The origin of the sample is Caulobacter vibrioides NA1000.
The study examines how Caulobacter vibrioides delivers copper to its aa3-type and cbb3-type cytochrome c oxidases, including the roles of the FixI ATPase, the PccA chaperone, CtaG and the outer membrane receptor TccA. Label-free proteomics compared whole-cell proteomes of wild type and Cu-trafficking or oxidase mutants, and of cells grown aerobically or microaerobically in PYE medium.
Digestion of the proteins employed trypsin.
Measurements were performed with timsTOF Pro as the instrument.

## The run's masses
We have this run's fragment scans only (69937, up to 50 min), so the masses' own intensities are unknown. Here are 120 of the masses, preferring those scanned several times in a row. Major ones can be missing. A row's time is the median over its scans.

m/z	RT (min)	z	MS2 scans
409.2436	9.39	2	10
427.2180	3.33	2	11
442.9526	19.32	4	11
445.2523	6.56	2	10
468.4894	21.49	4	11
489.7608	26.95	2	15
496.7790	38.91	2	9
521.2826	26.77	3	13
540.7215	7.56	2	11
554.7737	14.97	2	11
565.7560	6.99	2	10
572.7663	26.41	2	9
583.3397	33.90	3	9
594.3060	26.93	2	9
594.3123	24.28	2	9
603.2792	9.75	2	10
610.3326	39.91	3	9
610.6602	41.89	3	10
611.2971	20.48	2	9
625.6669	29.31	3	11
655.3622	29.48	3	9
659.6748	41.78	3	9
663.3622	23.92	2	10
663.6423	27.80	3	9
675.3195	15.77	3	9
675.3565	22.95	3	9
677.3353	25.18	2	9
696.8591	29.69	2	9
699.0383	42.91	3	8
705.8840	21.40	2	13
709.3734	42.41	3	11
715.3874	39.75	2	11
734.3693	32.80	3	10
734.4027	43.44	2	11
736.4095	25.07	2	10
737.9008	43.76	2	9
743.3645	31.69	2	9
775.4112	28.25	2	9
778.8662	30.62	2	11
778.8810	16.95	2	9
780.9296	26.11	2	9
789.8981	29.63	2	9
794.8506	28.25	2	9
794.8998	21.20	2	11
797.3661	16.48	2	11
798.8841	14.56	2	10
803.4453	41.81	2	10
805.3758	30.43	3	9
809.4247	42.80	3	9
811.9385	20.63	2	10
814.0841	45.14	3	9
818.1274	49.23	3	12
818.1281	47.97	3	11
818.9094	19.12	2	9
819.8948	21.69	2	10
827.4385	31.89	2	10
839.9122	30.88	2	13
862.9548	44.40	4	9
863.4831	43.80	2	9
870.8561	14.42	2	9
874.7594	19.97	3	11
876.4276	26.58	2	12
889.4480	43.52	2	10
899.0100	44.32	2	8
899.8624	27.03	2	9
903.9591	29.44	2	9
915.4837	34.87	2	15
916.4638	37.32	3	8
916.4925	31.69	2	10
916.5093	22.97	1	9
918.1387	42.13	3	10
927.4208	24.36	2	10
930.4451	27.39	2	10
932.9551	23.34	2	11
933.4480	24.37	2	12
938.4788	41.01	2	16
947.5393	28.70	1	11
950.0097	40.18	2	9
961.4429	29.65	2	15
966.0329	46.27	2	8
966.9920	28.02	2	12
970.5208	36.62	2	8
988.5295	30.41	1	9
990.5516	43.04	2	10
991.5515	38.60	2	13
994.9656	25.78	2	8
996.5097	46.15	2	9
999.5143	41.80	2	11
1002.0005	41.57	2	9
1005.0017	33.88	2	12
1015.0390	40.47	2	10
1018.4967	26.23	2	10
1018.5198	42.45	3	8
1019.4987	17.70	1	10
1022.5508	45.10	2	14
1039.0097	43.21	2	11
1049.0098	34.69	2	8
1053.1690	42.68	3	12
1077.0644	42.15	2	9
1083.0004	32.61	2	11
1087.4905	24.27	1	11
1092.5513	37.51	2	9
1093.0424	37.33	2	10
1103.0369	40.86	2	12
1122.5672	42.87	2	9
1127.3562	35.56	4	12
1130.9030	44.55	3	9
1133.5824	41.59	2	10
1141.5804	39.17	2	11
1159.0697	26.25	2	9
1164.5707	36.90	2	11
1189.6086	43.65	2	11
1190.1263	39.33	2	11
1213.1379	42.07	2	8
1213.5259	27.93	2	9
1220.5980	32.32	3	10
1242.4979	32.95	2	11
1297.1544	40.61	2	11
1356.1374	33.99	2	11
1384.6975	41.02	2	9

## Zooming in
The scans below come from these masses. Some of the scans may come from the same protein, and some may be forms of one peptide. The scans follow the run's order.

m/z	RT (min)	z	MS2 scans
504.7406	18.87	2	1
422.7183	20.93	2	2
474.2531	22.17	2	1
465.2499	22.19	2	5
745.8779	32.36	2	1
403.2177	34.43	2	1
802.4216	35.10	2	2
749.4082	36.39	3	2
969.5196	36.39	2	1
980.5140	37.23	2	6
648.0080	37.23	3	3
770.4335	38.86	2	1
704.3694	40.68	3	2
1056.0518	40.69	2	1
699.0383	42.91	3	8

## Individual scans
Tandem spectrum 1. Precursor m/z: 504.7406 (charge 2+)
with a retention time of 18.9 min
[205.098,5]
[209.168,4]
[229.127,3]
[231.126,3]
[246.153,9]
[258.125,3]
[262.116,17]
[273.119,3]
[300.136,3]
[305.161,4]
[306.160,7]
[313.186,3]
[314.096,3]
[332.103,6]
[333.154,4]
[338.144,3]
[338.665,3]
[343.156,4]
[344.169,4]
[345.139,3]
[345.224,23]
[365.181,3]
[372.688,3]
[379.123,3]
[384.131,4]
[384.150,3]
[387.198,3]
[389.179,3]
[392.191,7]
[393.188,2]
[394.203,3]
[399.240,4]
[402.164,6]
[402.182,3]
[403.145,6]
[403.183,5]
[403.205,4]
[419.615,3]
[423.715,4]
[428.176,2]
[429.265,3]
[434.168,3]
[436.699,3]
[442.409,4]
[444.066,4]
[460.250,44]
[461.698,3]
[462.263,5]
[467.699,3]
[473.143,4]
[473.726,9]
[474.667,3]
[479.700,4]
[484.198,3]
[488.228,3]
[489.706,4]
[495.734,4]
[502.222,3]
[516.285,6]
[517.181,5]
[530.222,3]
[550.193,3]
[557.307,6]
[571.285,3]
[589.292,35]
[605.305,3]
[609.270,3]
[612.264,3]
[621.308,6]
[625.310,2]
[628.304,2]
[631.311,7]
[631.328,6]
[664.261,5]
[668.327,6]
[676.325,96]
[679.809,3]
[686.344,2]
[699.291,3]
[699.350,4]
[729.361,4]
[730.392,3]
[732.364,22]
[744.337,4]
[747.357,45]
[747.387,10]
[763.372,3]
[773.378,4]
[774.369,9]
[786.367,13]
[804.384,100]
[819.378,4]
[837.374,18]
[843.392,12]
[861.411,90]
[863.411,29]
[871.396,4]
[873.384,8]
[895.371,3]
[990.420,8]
Putative peptide: FGGASEDVAR
Reliability: 99%
From: Dihydrolipoyl dehydrogenase (CCNA_00346, A0A0H3C3C8)
Matched peaks: 246.153 = y2 +AR | 345.224 = y3 +V | 460.250 = y4 +D | 589.292 = y5 +E | 676.325 = y6 +S | 338.665 = y6^2+ | 747.357 = y7 +A | 804.384 = y8 +G | 861.411 = y9 +G | 205.098 = b2 +FG | 262.116 = b3 +G | 333.154 = b4 +A | 664.261 = b7 +SED | 229.127 = y2-NH3 | 571.285 = y5-H2O | 729.361 = y7-H2O | 365.181 = y7-H2O^2+ | 786.367 = y8-H2O | 843.392 = y9-H2O | 402.182 = b5-H2O | 305.161 = a4 | 495.734 = p-H2O^2+ | 273.119 = internal-GGAS | 345.139 = internal-GASE | 403.145 = internal-ASED

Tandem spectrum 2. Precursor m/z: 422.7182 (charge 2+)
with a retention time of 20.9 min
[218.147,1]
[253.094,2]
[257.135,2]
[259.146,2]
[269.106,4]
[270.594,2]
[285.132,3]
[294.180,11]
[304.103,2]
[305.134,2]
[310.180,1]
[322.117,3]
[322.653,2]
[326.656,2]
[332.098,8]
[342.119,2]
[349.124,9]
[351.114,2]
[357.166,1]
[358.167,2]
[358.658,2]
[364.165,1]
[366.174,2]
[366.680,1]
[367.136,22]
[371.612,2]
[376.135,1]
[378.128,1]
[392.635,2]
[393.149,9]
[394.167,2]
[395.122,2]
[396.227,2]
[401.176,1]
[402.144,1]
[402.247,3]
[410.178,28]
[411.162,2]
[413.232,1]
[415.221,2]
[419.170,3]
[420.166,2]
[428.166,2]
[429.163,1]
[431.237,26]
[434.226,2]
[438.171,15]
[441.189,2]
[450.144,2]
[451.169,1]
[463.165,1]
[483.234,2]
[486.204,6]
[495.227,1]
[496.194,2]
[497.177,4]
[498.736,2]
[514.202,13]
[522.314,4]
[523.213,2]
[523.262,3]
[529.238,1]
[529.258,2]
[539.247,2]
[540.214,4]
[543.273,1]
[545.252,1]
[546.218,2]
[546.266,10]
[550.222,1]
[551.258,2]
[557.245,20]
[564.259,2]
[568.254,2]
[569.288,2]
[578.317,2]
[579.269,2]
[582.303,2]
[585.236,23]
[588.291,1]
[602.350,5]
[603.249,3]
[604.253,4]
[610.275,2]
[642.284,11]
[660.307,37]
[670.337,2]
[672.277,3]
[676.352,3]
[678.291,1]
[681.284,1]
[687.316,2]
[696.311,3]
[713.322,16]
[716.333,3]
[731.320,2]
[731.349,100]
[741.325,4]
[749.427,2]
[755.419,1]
Putative peptide: IANDHFK
Reliability: 98%
From: Dihydrolipoyl dehydrogenase (CCNA_00346, A0A0H3C3C8)
Matched peaks: 294.180 = y2 +FK | 431.237 = y3 +H | 546.266 = y4 +D | 660.307 = y5 +N | 731.349 = y6 +A | 366.174 = y6^2+ | 551.258 = b5 | 529.238 = y4-NH3 | 357.166 = y6-H2O^2+ | 523.262 = a5 | 367.136 = internal-NDH | 438.171 = internal-ANDH | 514.202 = internal-NDHF

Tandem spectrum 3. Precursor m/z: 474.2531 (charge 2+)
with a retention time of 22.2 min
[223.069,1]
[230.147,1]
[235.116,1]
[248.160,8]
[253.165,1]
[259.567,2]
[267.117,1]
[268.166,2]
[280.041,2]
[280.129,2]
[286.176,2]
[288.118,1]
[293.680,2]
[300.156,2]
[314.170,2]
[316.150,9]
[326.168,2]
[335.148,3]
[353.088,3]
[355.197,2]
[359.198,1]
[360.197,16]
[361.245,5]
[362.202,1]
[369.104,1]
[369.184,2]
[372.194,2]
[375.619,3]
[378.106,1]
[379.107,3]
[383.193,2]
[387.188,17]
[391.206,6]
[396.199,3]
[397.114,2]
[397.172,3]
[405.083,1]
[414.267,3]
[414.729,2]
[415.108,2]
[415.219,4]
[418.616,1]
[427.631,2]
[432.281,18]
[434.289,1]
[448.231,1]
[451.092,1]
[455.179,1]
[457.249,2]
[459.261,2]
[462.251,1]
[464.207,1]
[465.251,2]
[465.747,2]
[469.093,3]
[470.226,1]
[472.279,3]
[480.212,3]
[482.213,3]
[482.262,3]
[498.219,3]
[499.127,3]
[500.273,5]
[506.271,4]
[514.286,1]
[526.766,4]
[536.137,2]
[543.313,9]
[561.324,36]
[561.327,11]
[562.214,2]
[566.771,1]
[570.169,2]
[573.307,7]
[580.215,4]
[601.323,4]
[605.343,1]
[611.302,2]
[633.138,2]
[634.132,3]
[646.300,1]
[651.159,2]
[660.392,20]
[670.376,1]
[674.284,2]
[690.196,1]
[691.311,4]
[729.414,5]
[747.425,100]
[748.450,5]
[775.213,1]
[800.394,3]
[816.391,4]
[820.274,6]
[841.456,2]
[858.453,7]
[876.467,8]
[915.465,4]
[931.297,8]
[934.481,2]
Putative peptide: AESVEALTK
Reliability: 99%
From: Dihydrolipoyl dehydrogenase (CCNA_00346, A0A0H3C3C8)
Matched peaks: 248.160 = y2 +TK | 361.245 = y3 +L | 432.281 = y4 +A | 561.324 = y5 +E | 660.392 = y6 +V | 747.425 = y7 +S | 876.467 = y8 +E | 288.118 = b3 +AES | 387.188 = b4 +V | 230.147 = y2-H2O | 414.267 = y4-H2O | 543.313 = y5-H2O | 729.414 = y7-H2O | 858.453 = y8-H2O | 498.219 = b5-H2O | 465.251 = p-H2O^2+ | 465.747 = p-NH3^2+ | 268.166 = internal-ALT-H2O | 286.176 = internal-ALT | 300.156 = internal-VEA | 314.170 = internal-EAL | 316.150 = internal-ESV | 415.219 = internal-EALT

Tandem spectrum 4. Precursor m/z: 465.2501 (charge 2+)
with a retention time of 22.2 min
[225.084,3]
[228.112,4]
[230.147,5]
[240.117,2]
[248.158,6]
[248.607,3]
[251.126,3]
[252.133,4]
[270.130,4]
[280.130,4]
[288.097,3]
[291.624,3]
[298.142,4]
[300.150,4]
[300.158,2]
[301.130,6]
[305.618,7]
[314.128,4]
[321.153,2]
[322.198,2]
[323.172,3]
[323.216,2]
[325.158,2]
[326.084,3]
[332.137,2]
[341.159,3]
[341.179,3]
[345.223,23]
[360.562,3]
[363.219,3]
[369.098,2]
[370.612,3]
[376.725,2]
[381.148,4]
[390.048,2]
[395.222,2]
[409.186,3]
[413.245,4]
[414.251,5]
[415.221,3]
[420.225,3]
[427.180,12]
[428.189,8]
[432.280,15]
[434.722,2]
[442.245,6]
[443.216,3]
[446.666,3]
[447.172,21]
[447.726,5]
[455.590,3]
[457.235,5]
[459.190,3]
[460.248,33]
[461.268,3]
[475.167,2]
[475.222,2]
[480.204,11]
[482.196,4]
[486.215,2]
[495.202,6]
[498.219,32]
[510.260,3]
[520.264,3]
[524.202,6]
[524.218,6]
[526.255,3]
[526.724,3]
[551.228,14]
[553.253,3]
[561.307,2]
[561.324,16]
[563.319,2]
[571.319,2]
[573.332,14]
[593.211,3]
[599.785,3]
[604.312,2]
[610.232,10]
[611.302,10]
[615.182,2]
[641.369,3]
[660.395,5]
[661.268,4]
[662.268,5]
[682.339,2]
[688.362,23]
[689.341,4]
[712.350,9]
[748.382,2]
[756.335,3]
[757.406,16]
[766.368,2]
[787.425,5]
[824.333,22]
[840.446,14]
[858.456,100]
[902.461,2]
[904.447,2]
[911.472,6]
Against scan 3, this peptide measures about 18.01 Da lighter. Recurring here: scan 3's y2, y4, y5 and y6. Shifted by that mass: scan 3's y8 to 858.456.
Putative peptide: AES(-h2o)VEALTK
Reliability: 55%
Could also be: AE(-h2o)SVEALTK (confidence 35%)
From: Dihydrolipoyl dehydrogenase (CCNA_00346, A0A0H3C3C8)
Matched peaks (top candidate): 248.158 = y2 +TK | 432.280 = y4 +AL | 561.324 = y5 +E | 660.395 = y6 +V | 858.456 = y8 +ES(-h2o) | 498.219 = b5 | 682.339 = b7 +AL | 230.147 = y2-H2O | 840.446 = y8-H2O | 480.204 = b5-H2O | 415.221 = internal-EALT | 427.180 = internal-ES(-h2o)VE

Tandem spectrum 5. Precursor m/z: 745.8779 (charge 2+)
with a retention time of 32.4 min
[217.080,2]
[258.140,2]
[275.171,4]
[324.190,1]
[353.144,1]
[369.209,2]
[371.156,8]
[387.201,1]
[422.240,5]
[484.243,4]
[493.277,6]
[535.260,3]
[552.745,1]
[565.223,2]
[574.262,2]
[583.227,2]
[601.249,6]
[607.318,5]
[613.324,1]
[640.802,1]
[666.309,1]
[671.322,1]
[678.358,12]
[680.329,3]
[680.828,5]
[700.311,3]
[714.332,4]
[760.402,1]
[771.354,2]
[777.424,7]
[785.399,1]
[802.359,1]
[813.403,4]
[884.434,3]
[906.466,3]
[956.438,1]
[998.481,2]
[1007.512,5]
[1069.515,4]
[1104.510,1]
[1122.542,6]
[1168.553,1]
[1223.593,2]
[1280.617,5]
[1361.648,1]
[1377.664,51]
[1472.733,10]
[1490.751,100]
Putative peptide: LPGTDTEVANAFQK
Reliability: 99%
From: Dihydrolipoyl dehydrogenase (CCNA_00346, A0A0H3C3C8)
Matched peaks: 275.171 = y2 +QK | 422.240 = y3 +F | 493.277 = y4 +A | 607.318 = y5 +N | 678.358 = y6 +A | 777.424 = y7 +V | 906.466 = y8 +E | 1007.512 = y9 +T | 1122.542 = y10 +D | 1223.593 = y11 +T | 1280.617 = y12 +G | 640.802 = y12^2+ | 1377.664 = y13 +P | 369.209 = b4 | 484.243 = b5 +D | 714.332 = b7 +TE | 813.403 = b8 +V | 884.434 = b9 +A | 998.481 = b10 +N | 1069.515 = b11 +A | 760.402 = y7-NH3 | 680.329 = y13-H2O^2+ | 680.828 = y13-NH3^2+ | 785.399 = a8 | 1490.751 = p | 217.080 = internal-TD | 371.156 = internal-PGTD | 601.249 = internal-PGTDTE

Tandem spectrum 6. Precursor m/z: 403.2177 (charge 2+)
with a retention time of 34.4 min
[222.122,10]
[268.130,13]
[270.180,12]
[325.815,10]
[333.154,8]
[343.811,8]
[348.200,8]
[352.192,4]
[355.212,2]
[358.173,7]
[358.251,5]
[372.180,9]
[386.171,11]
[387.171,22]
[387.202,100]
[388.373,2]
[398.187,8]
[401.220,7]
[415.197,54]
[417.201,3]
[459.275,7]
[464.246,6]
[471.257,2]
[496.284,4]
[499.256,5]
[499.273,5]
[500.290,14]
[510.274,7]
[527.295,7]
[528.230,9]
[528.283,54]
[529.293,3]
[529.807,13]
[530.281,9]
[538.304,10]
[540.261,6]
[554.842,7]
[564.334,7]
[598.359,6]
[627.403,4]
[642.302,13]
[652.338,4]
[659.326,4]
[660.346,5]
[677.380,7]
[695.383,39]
Putative peptide: GVE(-h2o)FLMK
Reliability: 75%
From: Dihydrolipoyl dehydrogenase (CCNA_00346, A0A0H3C3C8), if the peptide is right
Matched peaks: 538.304 = y4 | 268.130 = b3 +GVE(-h2o) | 415.197 = b4 +F | 528.283 = b5 +L | 659.326 = b6 +M | 510.274 = b5-H2O | 387.202 = a4 | 500.290 = a5

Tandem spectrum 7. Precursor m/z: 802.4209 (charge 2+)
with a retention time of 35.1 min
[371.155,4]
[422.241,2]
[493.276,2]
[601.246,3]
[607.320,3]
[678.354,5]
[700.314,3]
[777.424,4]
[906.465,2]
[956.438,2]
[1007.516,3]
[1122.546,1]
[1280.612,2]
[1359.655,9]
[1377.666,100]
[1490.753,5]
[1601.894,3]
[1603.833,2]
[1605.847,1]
Compared with scan 5, this peptide measures about 113.09 Da heavier. Shared peaks include that scan's y5, y6, y7, y8, y9, y10, y12 and y13.
Putative peptide: ILPGTDTEVANAFQK
Reliability: 99%
From: Dihydrolipoyl dehydrogenase (CCNA_00346, A0A0H3C3C8)
Matched peaks: 422.241 = y3 +FQK | 493.276 = y4 +A | 607.320 = y5 +N | 678.354 = y6 +A | 777.424 = y7 +V | 906.465 = y8 +E | 1007.516 = y9 +T | 1122.546 = y10 +D | 1280.612 = y12 +GT | 1377.666 = y13 +P | 1490.753 = y14 +L | 1359.655 = y13-H2O | 1603.833 = p | 371.155 = internal-PGTD | 601.246 = internal-PGTDTE

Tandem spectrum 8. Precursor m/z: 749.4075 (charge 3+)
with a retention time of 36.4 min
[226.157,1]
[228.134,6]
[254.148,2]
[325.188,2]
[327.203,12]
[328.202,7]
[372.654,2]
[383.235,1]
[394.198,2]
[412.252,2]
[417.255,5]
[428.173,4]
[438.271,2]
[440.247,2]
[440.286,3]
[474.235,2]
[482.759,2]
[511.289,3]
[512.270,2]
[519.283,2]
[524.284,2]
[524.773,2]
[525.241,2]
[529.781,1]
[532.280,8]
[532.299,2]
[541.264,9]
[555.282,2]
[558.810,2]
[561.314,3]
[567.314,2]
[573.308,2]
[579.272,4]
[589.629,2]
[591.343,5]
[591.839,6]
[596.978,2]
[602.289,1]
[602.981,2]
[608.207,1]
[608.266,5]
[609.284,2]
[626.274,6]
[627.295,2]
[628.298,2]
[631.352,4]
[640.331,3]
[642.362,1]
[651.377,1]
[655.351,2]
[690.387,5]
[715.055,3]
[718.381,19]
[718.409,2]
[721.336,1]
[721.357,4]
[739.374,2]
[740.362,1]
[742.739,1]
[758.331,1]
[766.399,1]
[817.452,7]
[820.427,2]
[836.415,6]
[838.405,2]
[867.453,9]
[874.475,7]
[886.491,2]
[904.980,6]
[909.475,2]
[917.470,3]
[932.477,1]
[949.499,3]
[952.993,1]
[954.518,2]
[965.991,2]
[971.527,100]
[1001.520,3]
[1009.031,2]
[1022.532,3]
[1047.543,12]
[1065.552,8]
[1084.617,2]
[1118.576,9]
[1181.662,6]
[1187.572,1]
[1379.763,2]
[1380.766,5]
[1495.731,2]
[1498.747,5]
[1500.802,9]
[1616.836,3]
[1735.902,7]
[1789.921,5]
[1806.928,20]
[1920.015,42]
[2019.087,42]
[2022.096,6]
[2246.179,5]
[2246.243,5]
Putative peptide: NIVIATGS(-h2o)EPTPLPGVSVDNKR
Reliability: 45%
Could also be: NIVIATGSE(-h2o)PTPLPGVSVDNKR (confidence 30%); NIVIAT(-h2o)GSEPTPLPGVSVDNKR (confidence 15%)
From: Dihydrolipoyl dehydrogenase (CCNA_00346, A0A0H3C3C8)
Matched peaks (top candidate): 417.255 = y3 +NKR | 532.280 = y4 +D | 631.352 = y5 +V | 718.381 = y6 +S | 817.452 = y7 +V | 874.475 = y8 +G | 971.527 = y9 +P | 1084.617 = y10 +L | 1181.662 = y11 +P | 591.343 = y11^2+ | 1379.763 = y13 +PT | 690.387 = y13^2+ | 1735.902 = y17 | 1806.928 = y18 +A | 1920.015 = y19 +I | 2019.087 = y20 +V | 228.134 = b2 +NI | 327.203 = b3 +V | 440.286 = b4 +I | 867.453 = b9 | 1065.552 = b11 +PT | 1616.836 = y16-H2O | 1789.921 = y18-NH3 | 1001.520 = y20-NH3^2+ | 651.377 = b7-H2O | 1047.543 = b11-H2O | 254.148 = internal-PGV | 440.247 = internal-PGVSV

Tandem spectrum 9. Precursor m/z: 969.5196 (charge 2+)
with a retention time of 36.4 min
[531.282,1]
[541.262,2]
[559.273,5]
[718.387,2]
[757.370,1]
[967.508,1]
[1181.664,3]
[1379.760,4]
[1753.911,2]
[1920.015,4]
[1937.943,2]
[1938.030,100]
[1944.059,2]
Putative peptide: IATGSEPTPLPGVSVDNKR
Reliability: 90%
From: Dihydrolipoyl dehydrogenase (CCNA_00346, A0A0H3C3C8)
Matched peaks: 718.387 = y6 | 1181.664 = y11 | 1379.760 = y13 +PT | 1753.911 = y17 | 559.273 = b6 | 757.370 = b8 +PT | 967.508 = b10 +PL | 541.262 = b6-H2O | 1938.030 = p

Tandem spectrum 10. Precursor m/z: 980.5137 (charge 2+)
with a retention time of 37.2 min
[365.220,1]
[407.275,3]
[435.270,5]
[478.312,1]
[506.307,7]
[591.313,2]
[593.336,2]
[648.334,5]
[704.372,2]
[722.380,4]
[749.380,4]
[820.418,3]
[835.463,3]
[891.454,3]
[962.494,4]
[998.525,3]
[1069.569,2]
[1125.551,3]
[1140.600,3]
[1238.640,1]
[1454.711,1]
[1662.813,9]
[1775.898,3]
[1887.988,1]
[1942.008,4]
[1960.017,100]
Putative peptide: ALLHASELYAAATGPEFAK
Reliability: 99%
From: Dihydrolipoyl dehydrogenase (CCNA_00346, A0A0H3C3C8)
Matched peaks: 365.220 = y3 +FAK | 591.313 = y5 +PE | 648.334 = y6 +G | 749.380 = y7 +T | 820.418 = y8 +A | 891.454 = y9 +A | 962.494 = y10 +A | 1125.551 = y11 +Y | 1238.640 = y12 +L | 1454.711 = y14 +SE | 1662.813 = y16 +HA | 1775.898 = y17 +L | 435.270 = b4 | 506.307 = b5 +A | 593.336 = b6 +S | 722.380 = b7 +E | 835.463 = b8 +L | 998.525 = b9 +Y | 1069.569 = b10 +A | 1140.600 = b11 +A | 704.372 = b7-H2O | 407.275 = a4 | 478.312 = a5 | 1960.017 = p

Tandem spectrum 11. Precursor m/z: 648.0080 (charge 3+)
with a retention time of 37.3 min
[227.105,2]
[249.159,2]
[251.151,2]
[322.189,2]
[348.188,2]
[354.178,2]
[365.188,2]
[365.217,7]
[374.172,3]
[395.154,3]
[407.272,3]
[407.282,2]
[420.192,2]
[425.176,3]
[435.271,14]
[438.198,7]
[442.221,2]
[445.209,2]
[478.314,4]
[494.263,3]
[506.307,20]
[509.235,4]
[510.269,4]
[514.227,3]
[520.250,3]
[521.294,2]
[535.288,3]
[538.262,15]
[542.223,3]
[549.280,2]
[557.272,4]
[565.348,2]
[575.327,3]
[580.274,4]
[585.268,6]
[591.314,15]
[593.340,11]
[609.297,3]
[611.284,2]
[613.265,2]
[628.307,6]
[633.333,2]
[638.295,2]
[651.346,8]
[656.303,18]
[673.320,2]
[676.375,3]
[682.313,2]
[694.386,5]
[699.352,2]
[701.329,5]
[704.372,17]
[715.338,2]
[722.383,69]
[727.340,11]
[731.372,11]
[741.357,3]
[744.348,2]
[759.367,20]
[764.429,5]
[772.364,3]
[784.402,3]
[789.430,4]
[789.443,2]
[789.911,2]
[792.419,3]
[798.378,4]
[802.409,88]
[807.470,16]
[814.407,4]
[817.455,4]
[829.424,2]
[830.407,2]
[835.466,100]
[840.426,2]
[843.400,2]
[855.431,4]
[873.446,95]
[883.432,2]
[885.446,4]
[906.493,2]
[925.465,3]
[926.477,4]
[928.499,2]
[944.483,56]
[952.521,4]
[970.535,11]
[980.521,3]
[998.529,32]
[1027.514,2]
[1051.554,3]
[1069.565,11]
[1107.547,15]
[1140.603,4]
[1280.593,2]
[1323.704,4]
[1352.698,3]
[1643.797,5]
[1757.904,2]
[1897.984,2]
Compared with scan 10, the neutral mass is about 18.01 Da lighter. The peaks in common include scan 10's b6, b7, b8, b9, b10, b11, y3 and y5. Shifted by that mass: that scan's y7 to 731.372, y8 to 802.409, y9 to 873.446, y10 to 944.483, y11 to 1107.547.
Putative peptide: ALLHASELYAAAT(-h2o)GPEFAK
Reliability: 85%
From: Dihydrolipoyl dehydrogenase (CCNA_00346, A0A0H3C3C8)
Matched peaks: 365.217 = y3 +FAK | 494.263 = y4 +E | 591.314 = y5 +P | 731.372 = y7 +T(-h2o)G | 802.409 = y8 +A | 873.446 = y9 +A | 944.483 = y10 +A | 1107.547 = y11 +Y | 435.271 = b4 | 506.307 = b5 +A | 593.340 = b6 +S | 722.383 = b7 +E | 835.466 = b8 +L | 998.529 = b9 +Y | 1069.565 = b10 +A | 535.288 = b10^2+ | 1140.603 = b11 +A | 348.188 = y3-NH3 | 784.402 = y8-H2O | 855.431 = y9-H2O | 926.477 = y10-H2O | 575.327 = b6-H2O | 704.372 = b7-H2O | 817.455 = b8-H2O | 980.521 = b9-H2O | 1051.554 = b10-H2O | 478.314 = a5 | 565.348 = a6 | 694.386 = a7 | 807.470 = a8 | 970.535 = a9 | 227.105 = internal-PE | 251.151 = internal-LH | 322.189 = internal-LHA | 374.172 = internal-PEF | 425.176 = internal-HASE | 445.209 = internal-PEFA

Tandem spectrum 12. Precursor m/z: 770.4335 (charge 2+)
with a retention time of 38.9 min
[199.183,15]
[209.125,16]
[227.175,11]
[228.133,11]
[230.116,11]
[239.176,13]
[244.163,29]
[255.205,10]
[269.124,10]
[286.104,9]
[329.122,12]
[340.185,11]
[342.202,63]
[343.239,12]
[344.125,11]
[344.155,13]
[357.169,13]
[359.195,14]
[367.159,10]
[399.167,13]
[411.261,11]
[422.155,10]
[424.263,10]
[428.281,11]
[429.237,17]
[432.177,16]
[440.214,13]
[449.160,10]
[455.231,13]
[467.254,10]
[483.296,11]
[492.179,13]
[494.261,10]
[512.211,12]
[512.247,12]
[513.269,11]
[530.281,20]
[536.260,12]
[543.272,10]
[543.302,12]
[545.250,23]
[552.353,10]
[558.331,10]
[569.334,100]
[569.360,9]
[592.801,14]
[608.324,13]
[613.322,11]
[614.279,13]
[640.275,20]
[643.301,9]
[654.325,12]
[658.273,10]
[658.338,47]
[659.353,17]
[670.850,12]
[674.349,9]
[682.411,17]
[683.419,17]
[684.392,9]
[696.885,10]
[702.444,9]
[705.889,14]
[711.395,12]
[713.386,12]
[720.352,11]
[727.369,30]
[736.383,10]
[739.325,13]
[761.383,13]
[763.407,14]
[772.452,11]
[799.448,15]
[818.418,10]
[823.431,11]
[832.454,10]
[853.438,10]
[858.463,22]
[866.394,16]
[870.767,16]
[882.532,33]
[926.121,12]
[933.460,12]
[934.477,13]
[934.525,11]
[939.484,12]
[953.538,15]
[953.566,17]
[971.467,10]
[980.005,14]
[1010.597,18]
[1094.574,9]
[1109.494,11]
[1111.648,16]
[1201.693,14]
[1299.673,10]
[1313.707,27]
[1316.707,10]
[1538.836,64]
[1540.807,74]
Putative peptide: IIDSTGALSLPEVPK
Reliability: 99%
From: Dihydrolipoyl dehydrogenase (CCNA_00346, A0A0H3C3C8)
Matched peaks: 244.163 = y2 +PK | 343.239 = y3 +V | 569.334 = y5 +PE | 682.411 = y6 +L | 882.532 = y8 +LS | 953.566 = y9 +A | 1010.597 = y10 +G | 1111.648 = y11 +T | 1313.707 = y13 +DS | 227.175 = b2 +II | 342.202 = b3 +D | 429.237 = b4 +S | 530.281 = b5 +T | 658.338 = b7 +GA | 858.463 = b9 +LS | 953.538 = b10-H2O | 199.183 = a2 | 230.116 = internal-TGA | 340.185 = internal-LPE | 411.261 = internal-LSLP

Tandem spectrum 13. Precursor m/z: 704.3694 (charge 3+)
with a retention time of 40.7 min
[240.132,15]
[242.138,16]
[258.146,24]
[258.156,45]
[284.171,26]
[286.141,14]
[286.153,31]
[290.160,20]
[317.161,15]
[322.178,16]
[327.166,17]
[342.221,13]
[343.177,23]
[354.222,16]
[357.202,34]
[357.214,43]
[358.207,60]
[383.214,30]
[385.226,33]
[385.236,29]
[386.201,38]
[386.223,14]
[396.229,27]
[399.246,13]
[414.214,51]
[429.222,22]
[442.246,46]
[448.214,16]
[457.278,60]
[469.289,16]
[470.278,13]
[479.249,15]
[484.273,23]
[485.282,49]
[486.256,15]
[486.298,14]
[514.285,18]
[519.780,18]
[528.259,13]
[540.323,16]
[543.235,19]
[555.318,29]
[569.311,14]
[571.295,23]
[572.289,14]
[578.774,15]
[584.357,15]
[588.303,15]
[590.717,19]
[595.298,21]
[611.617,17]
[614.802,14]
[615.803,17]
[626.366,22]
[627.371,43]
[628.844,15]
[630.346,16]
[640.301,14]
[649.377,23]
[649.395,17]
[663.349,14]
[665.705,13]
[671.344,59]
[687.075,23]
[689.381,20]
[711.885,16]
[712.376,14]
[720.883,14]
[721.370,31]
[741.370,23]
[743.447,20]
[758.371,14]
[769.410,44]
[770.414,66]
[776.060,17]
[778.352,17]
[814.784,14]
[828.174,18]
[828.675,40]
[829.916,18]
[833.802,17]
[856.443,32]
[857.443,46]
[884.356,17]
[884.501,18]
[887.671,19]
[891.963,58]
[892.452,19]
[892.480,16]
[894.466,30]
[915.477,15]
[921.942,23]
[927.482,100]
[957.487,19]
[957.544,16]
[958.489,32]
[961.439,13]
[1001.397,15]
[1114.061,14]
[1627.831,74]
Putative peptide: TGVAGVWVIGDVTSGPM(ox)LAHK
Reliability: 99%
From: Dihydrolipoyl dehydrogenase (CCNA_00346, A0A0H3C3C8)
Matched peaks: 284.171 = y2 +HK | 712.376 = y6 | 769.410 = y7 +G | 856.443 = y8 +S | 957.487 = y9 +T | 479.249 = y9^2+ | 614.802 = y12^2+ +GDV | 720.883 = y14^2+ +VI | 891.963 = y17^2+ +GVW | 927.482 = y18^2+ +A | 258.146 = b3 +TGV | 386.201 = b5 +AG | 671.344 = b7 +VW | 770.414 = b8 +V | 519.780 = y10-H2O^2+ | 711.885 = y14-H2O^2+ | 240.132 = b3-H2O | 358.207 = a5 | 286.141 = internal-IGD | 343.177 = internal-GVW | 385.226 = internal-VWV | 414.214 = internal-AGVW | 442.246 = internal-GVWV

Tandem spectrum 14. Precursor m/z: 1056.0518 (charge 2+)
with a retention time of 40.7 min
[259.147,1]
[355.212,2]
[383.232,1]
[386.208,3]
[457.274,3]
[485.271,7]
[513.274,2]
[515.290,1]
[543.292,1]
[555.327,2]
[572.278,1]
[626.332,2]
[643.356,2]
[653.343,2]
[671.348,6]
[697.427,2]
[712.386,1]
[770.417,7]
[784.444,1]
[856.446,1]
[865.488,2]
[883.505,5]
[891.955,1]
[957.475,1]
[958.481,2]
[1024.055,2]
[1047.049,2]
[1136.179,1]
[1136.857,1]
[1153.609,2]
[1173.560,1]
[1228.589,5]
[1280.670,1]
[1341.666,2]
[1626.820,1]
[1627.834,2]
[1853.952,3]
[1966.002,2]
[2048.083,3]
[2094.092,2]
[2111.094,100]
The same neutral mass as scan 13, at another charge and at about the same time. Shared peaks include scan 13's b5, b7, b8, y6, y8, y9 and y17^2+.
Putative peptide: TGVAGVWVIGDVTSGPM(ox)LAHK
Reliability: 99%
From: Dihydrolipoyl dehydrogenase (CCNA_00346, A0A0H3C3C8)
Matched peaks: 355.212 = y3 +AHK | 712.386 = y6 +PM(ox)L | 856.446 = y8 +SG | 957.475 = y9 +T | 1228.589 = y12 +GDV | 1341.666 = y13 +I | 1626.820 = y15 +WV | 891.955 = y17^2+ +GV | 1853.952 = y18 +A | 386.208 = b5 | 485.271 = b6 +V | 671.348 = b7 +W | 770.417 = b8 +V | 883.505 = b9 +I | 653.343 = b7-H2O | 865.488 = b9-H2O | 457.274 = a6 | 643.356 = a7 | 1024.055 = p-CH4SO^2+ | 1047.049 = p-H2O^2+ | 2111.094 = p | 1627.834 = y15 M+1

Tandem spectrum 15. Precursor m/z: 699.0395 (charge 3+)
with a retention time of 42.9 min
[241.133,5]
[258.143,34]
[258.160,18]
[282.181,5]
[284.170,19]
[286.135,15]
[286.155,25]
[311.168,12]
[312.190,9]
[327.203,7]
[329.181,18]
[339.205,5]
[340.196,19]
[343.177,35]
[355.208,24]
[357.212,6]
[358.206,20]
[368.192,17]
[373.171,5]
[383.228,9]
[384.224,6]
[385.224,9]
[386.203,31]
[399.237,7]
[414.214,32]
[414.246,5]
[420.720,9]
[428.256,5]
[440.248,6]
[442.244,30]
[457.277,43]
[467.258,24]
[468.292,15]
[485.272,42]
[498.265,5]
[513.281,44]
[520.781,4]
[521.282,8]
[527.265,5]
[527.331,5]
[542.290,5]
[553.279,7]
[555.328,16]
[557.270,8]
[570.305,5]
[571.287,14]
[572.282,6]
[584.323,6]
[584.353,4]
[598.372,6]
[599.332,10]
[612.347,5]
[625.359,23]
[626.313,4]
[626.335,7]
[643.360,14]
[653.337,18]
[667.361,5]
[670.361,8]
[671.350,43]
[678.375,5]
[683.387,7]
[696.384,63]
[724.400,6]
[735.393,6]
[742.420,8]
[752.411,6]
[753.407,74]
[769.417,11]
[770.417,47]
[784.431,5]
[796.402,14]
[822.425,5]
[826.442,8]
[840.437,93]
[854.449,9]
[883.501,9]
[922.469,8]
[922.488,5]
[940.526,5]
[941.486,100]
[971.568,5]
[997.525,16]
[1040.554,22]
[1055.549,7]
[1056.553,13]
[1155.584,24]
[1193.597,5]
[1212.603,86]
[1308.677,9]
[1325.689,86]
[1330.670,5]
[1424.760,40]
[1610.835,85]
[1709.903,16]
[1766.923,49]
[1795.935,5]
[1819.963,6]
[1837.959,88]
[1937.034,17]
Against scan 13, the neutral mass is about 15.99 Da lighter. Shared peaks include scan 13's b3, b5, b7, b8 and y2. Shifted by that mass: that scan's y6 to 696.384, y7 to 753.407, y8 to 840.437, y9 to 941.486.
Putative peptide: TGVAGVWVIGDVTSGPMLAHK
Reliability: 99%
From: Dihydrolipoyl dehydrogenase (CCNA_00346, A0A0H3C3C8)
Matched peaks: 284.170 = y2 +HK | 355.208 = y3 +A | 468.292 = y4 +L | 599.332 = y5 +M | 696.384 = y6 +P | 753.407 = y7 +G | 840.437 = y8 +S | 420.720 = y8^2+ | 941.486 = y9 +T | 1040.554 = y10 +V | 520.781 = y10^2+ | 1155.584 = y11 +D | 1212.603 = y12 +G | 1325.689 = y13 +I | 1424.760 = y14 +V | 1610.835 = y15 +W | 1709.903 = y16 +V | 1766.923 = y17 +G | 1837.959 = y18 +A | 1937.034 = y19 +V | 997.525 = y20^2+ +G | 258.143 = b3 +TGV | 329.181 = b4 +A | 386.203 = b5 +G | 485.272 = b6 +V | 671.350 = b7 +W | 770.417 = b8 +V | 883.501 = b9 +I | 940.526 = b10 +G | 1055.549 = b11 +D | 822.425 = y8-H2O | 1819.963 = y18-H2O | 311.168 = b4-H2O | 368.192 = b5-H2O | 467.258 = b6-H2O | 653.337 = b7-H2O | 752.411 = b8-H2O | 358.206 = a5 | 457.277 = a6 | 643.360 = a7 | 742.420 = a8 | 258.160 = internal-VW-CO | 286.155 = internal-VW | 327.203 = internal-VAGV | 343.177 = internal-GVW | 373.171 = internal-GDVT | 385.224 = internal-VWV | 399.237 = internal-WVI | 414.214 = internal-AGVW | 442.244 = internal-GVWV

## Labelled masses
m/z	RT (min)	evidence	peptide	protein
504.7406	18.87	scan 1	FGGASEDVAR	Dihydrolipoyl dehydrogenase (A0A0H3C3C8)
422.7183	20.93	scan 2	IANDHFK	Dihydrolipoyl dehydrogenase (A0A0H3C3C8)
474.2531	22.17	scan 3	AESVEALTK	Dihydrolipoyl dehydrogenase (A0A0H3C3C8)
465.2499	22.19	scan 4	AES(-h2o)VEALTK (site uncertain)	Dihydrolipoyl dehydrogenase (A0A0H3C3C8)
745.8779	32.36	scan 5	LPGTDTEVANAFQK	Dihydrolipoyl dehydrogenase (A0A0H3C3C8)
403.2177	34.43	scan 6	GVE(-h2o)FLMK (uncertain)	Dihydrolipoyl dehydrogenase (A0A0H3C3C8), if the peptide is right
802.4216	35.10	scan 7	ILPGTDTEVANAFQK	Dihydrolipoyl dehydrogenase (A0A0H3C3C8)
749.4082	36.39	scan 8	NIVIATGS(-h2o)EPTPLPGVSVDNKR (site uncertain)	Dihydrolipoyl dehydrogenase (A0A0H3C3C8)
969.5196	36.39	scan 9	IATGSEPTPLPGVSVDNKR	Dihydrolipoyl dehydrogenase (A0A0H3C3C8)
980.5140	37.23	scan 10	ALLHASELYAAATGPEFAK	Dihydrolipoyl dehydrogenase (A0A0H3C3C8)
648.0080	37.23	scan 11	ALLHASELYAAAT(-h2o)GPEFAK	Dihydrolipoyl dehydrogenase (A0A0H3C3C8)
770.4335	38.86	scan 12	IIDSTGALSLPEVPK	Dihydrolipoyl dehydrogenase (A0A0H3C3C8)
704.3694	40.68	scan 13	TGVAGVWVIGDVTSGPM(ox)LAHK	Dihydrolipoyl dehydrogenase (A0A0H3C3C8)
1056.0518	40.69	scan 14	TGVAGVWVIGDVTSGPM(ox)LAHK	Dihydrolipoyl dehydrogenase (A0A0H3C3C8)
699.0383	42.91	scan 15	TGVAGVWVIGDVTSGPMLAHK	Dihydrolipoyl dehydrogenase (A0A0H3C3C8)

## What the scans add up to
- Scans 1, 2, 3, 4, 5, 7, 8, 9, 10, 11, 12, 13, 14 and 15: 10 peptides of Dihydrolipoyl dehydrogenase (CCNA_00346, A0A0H3C3C8). These scans cover residues 52-70, 89-97, 139-175, 209-223, 296-323 and 431-440 of its 466 residues. Scan 6 may belong here too.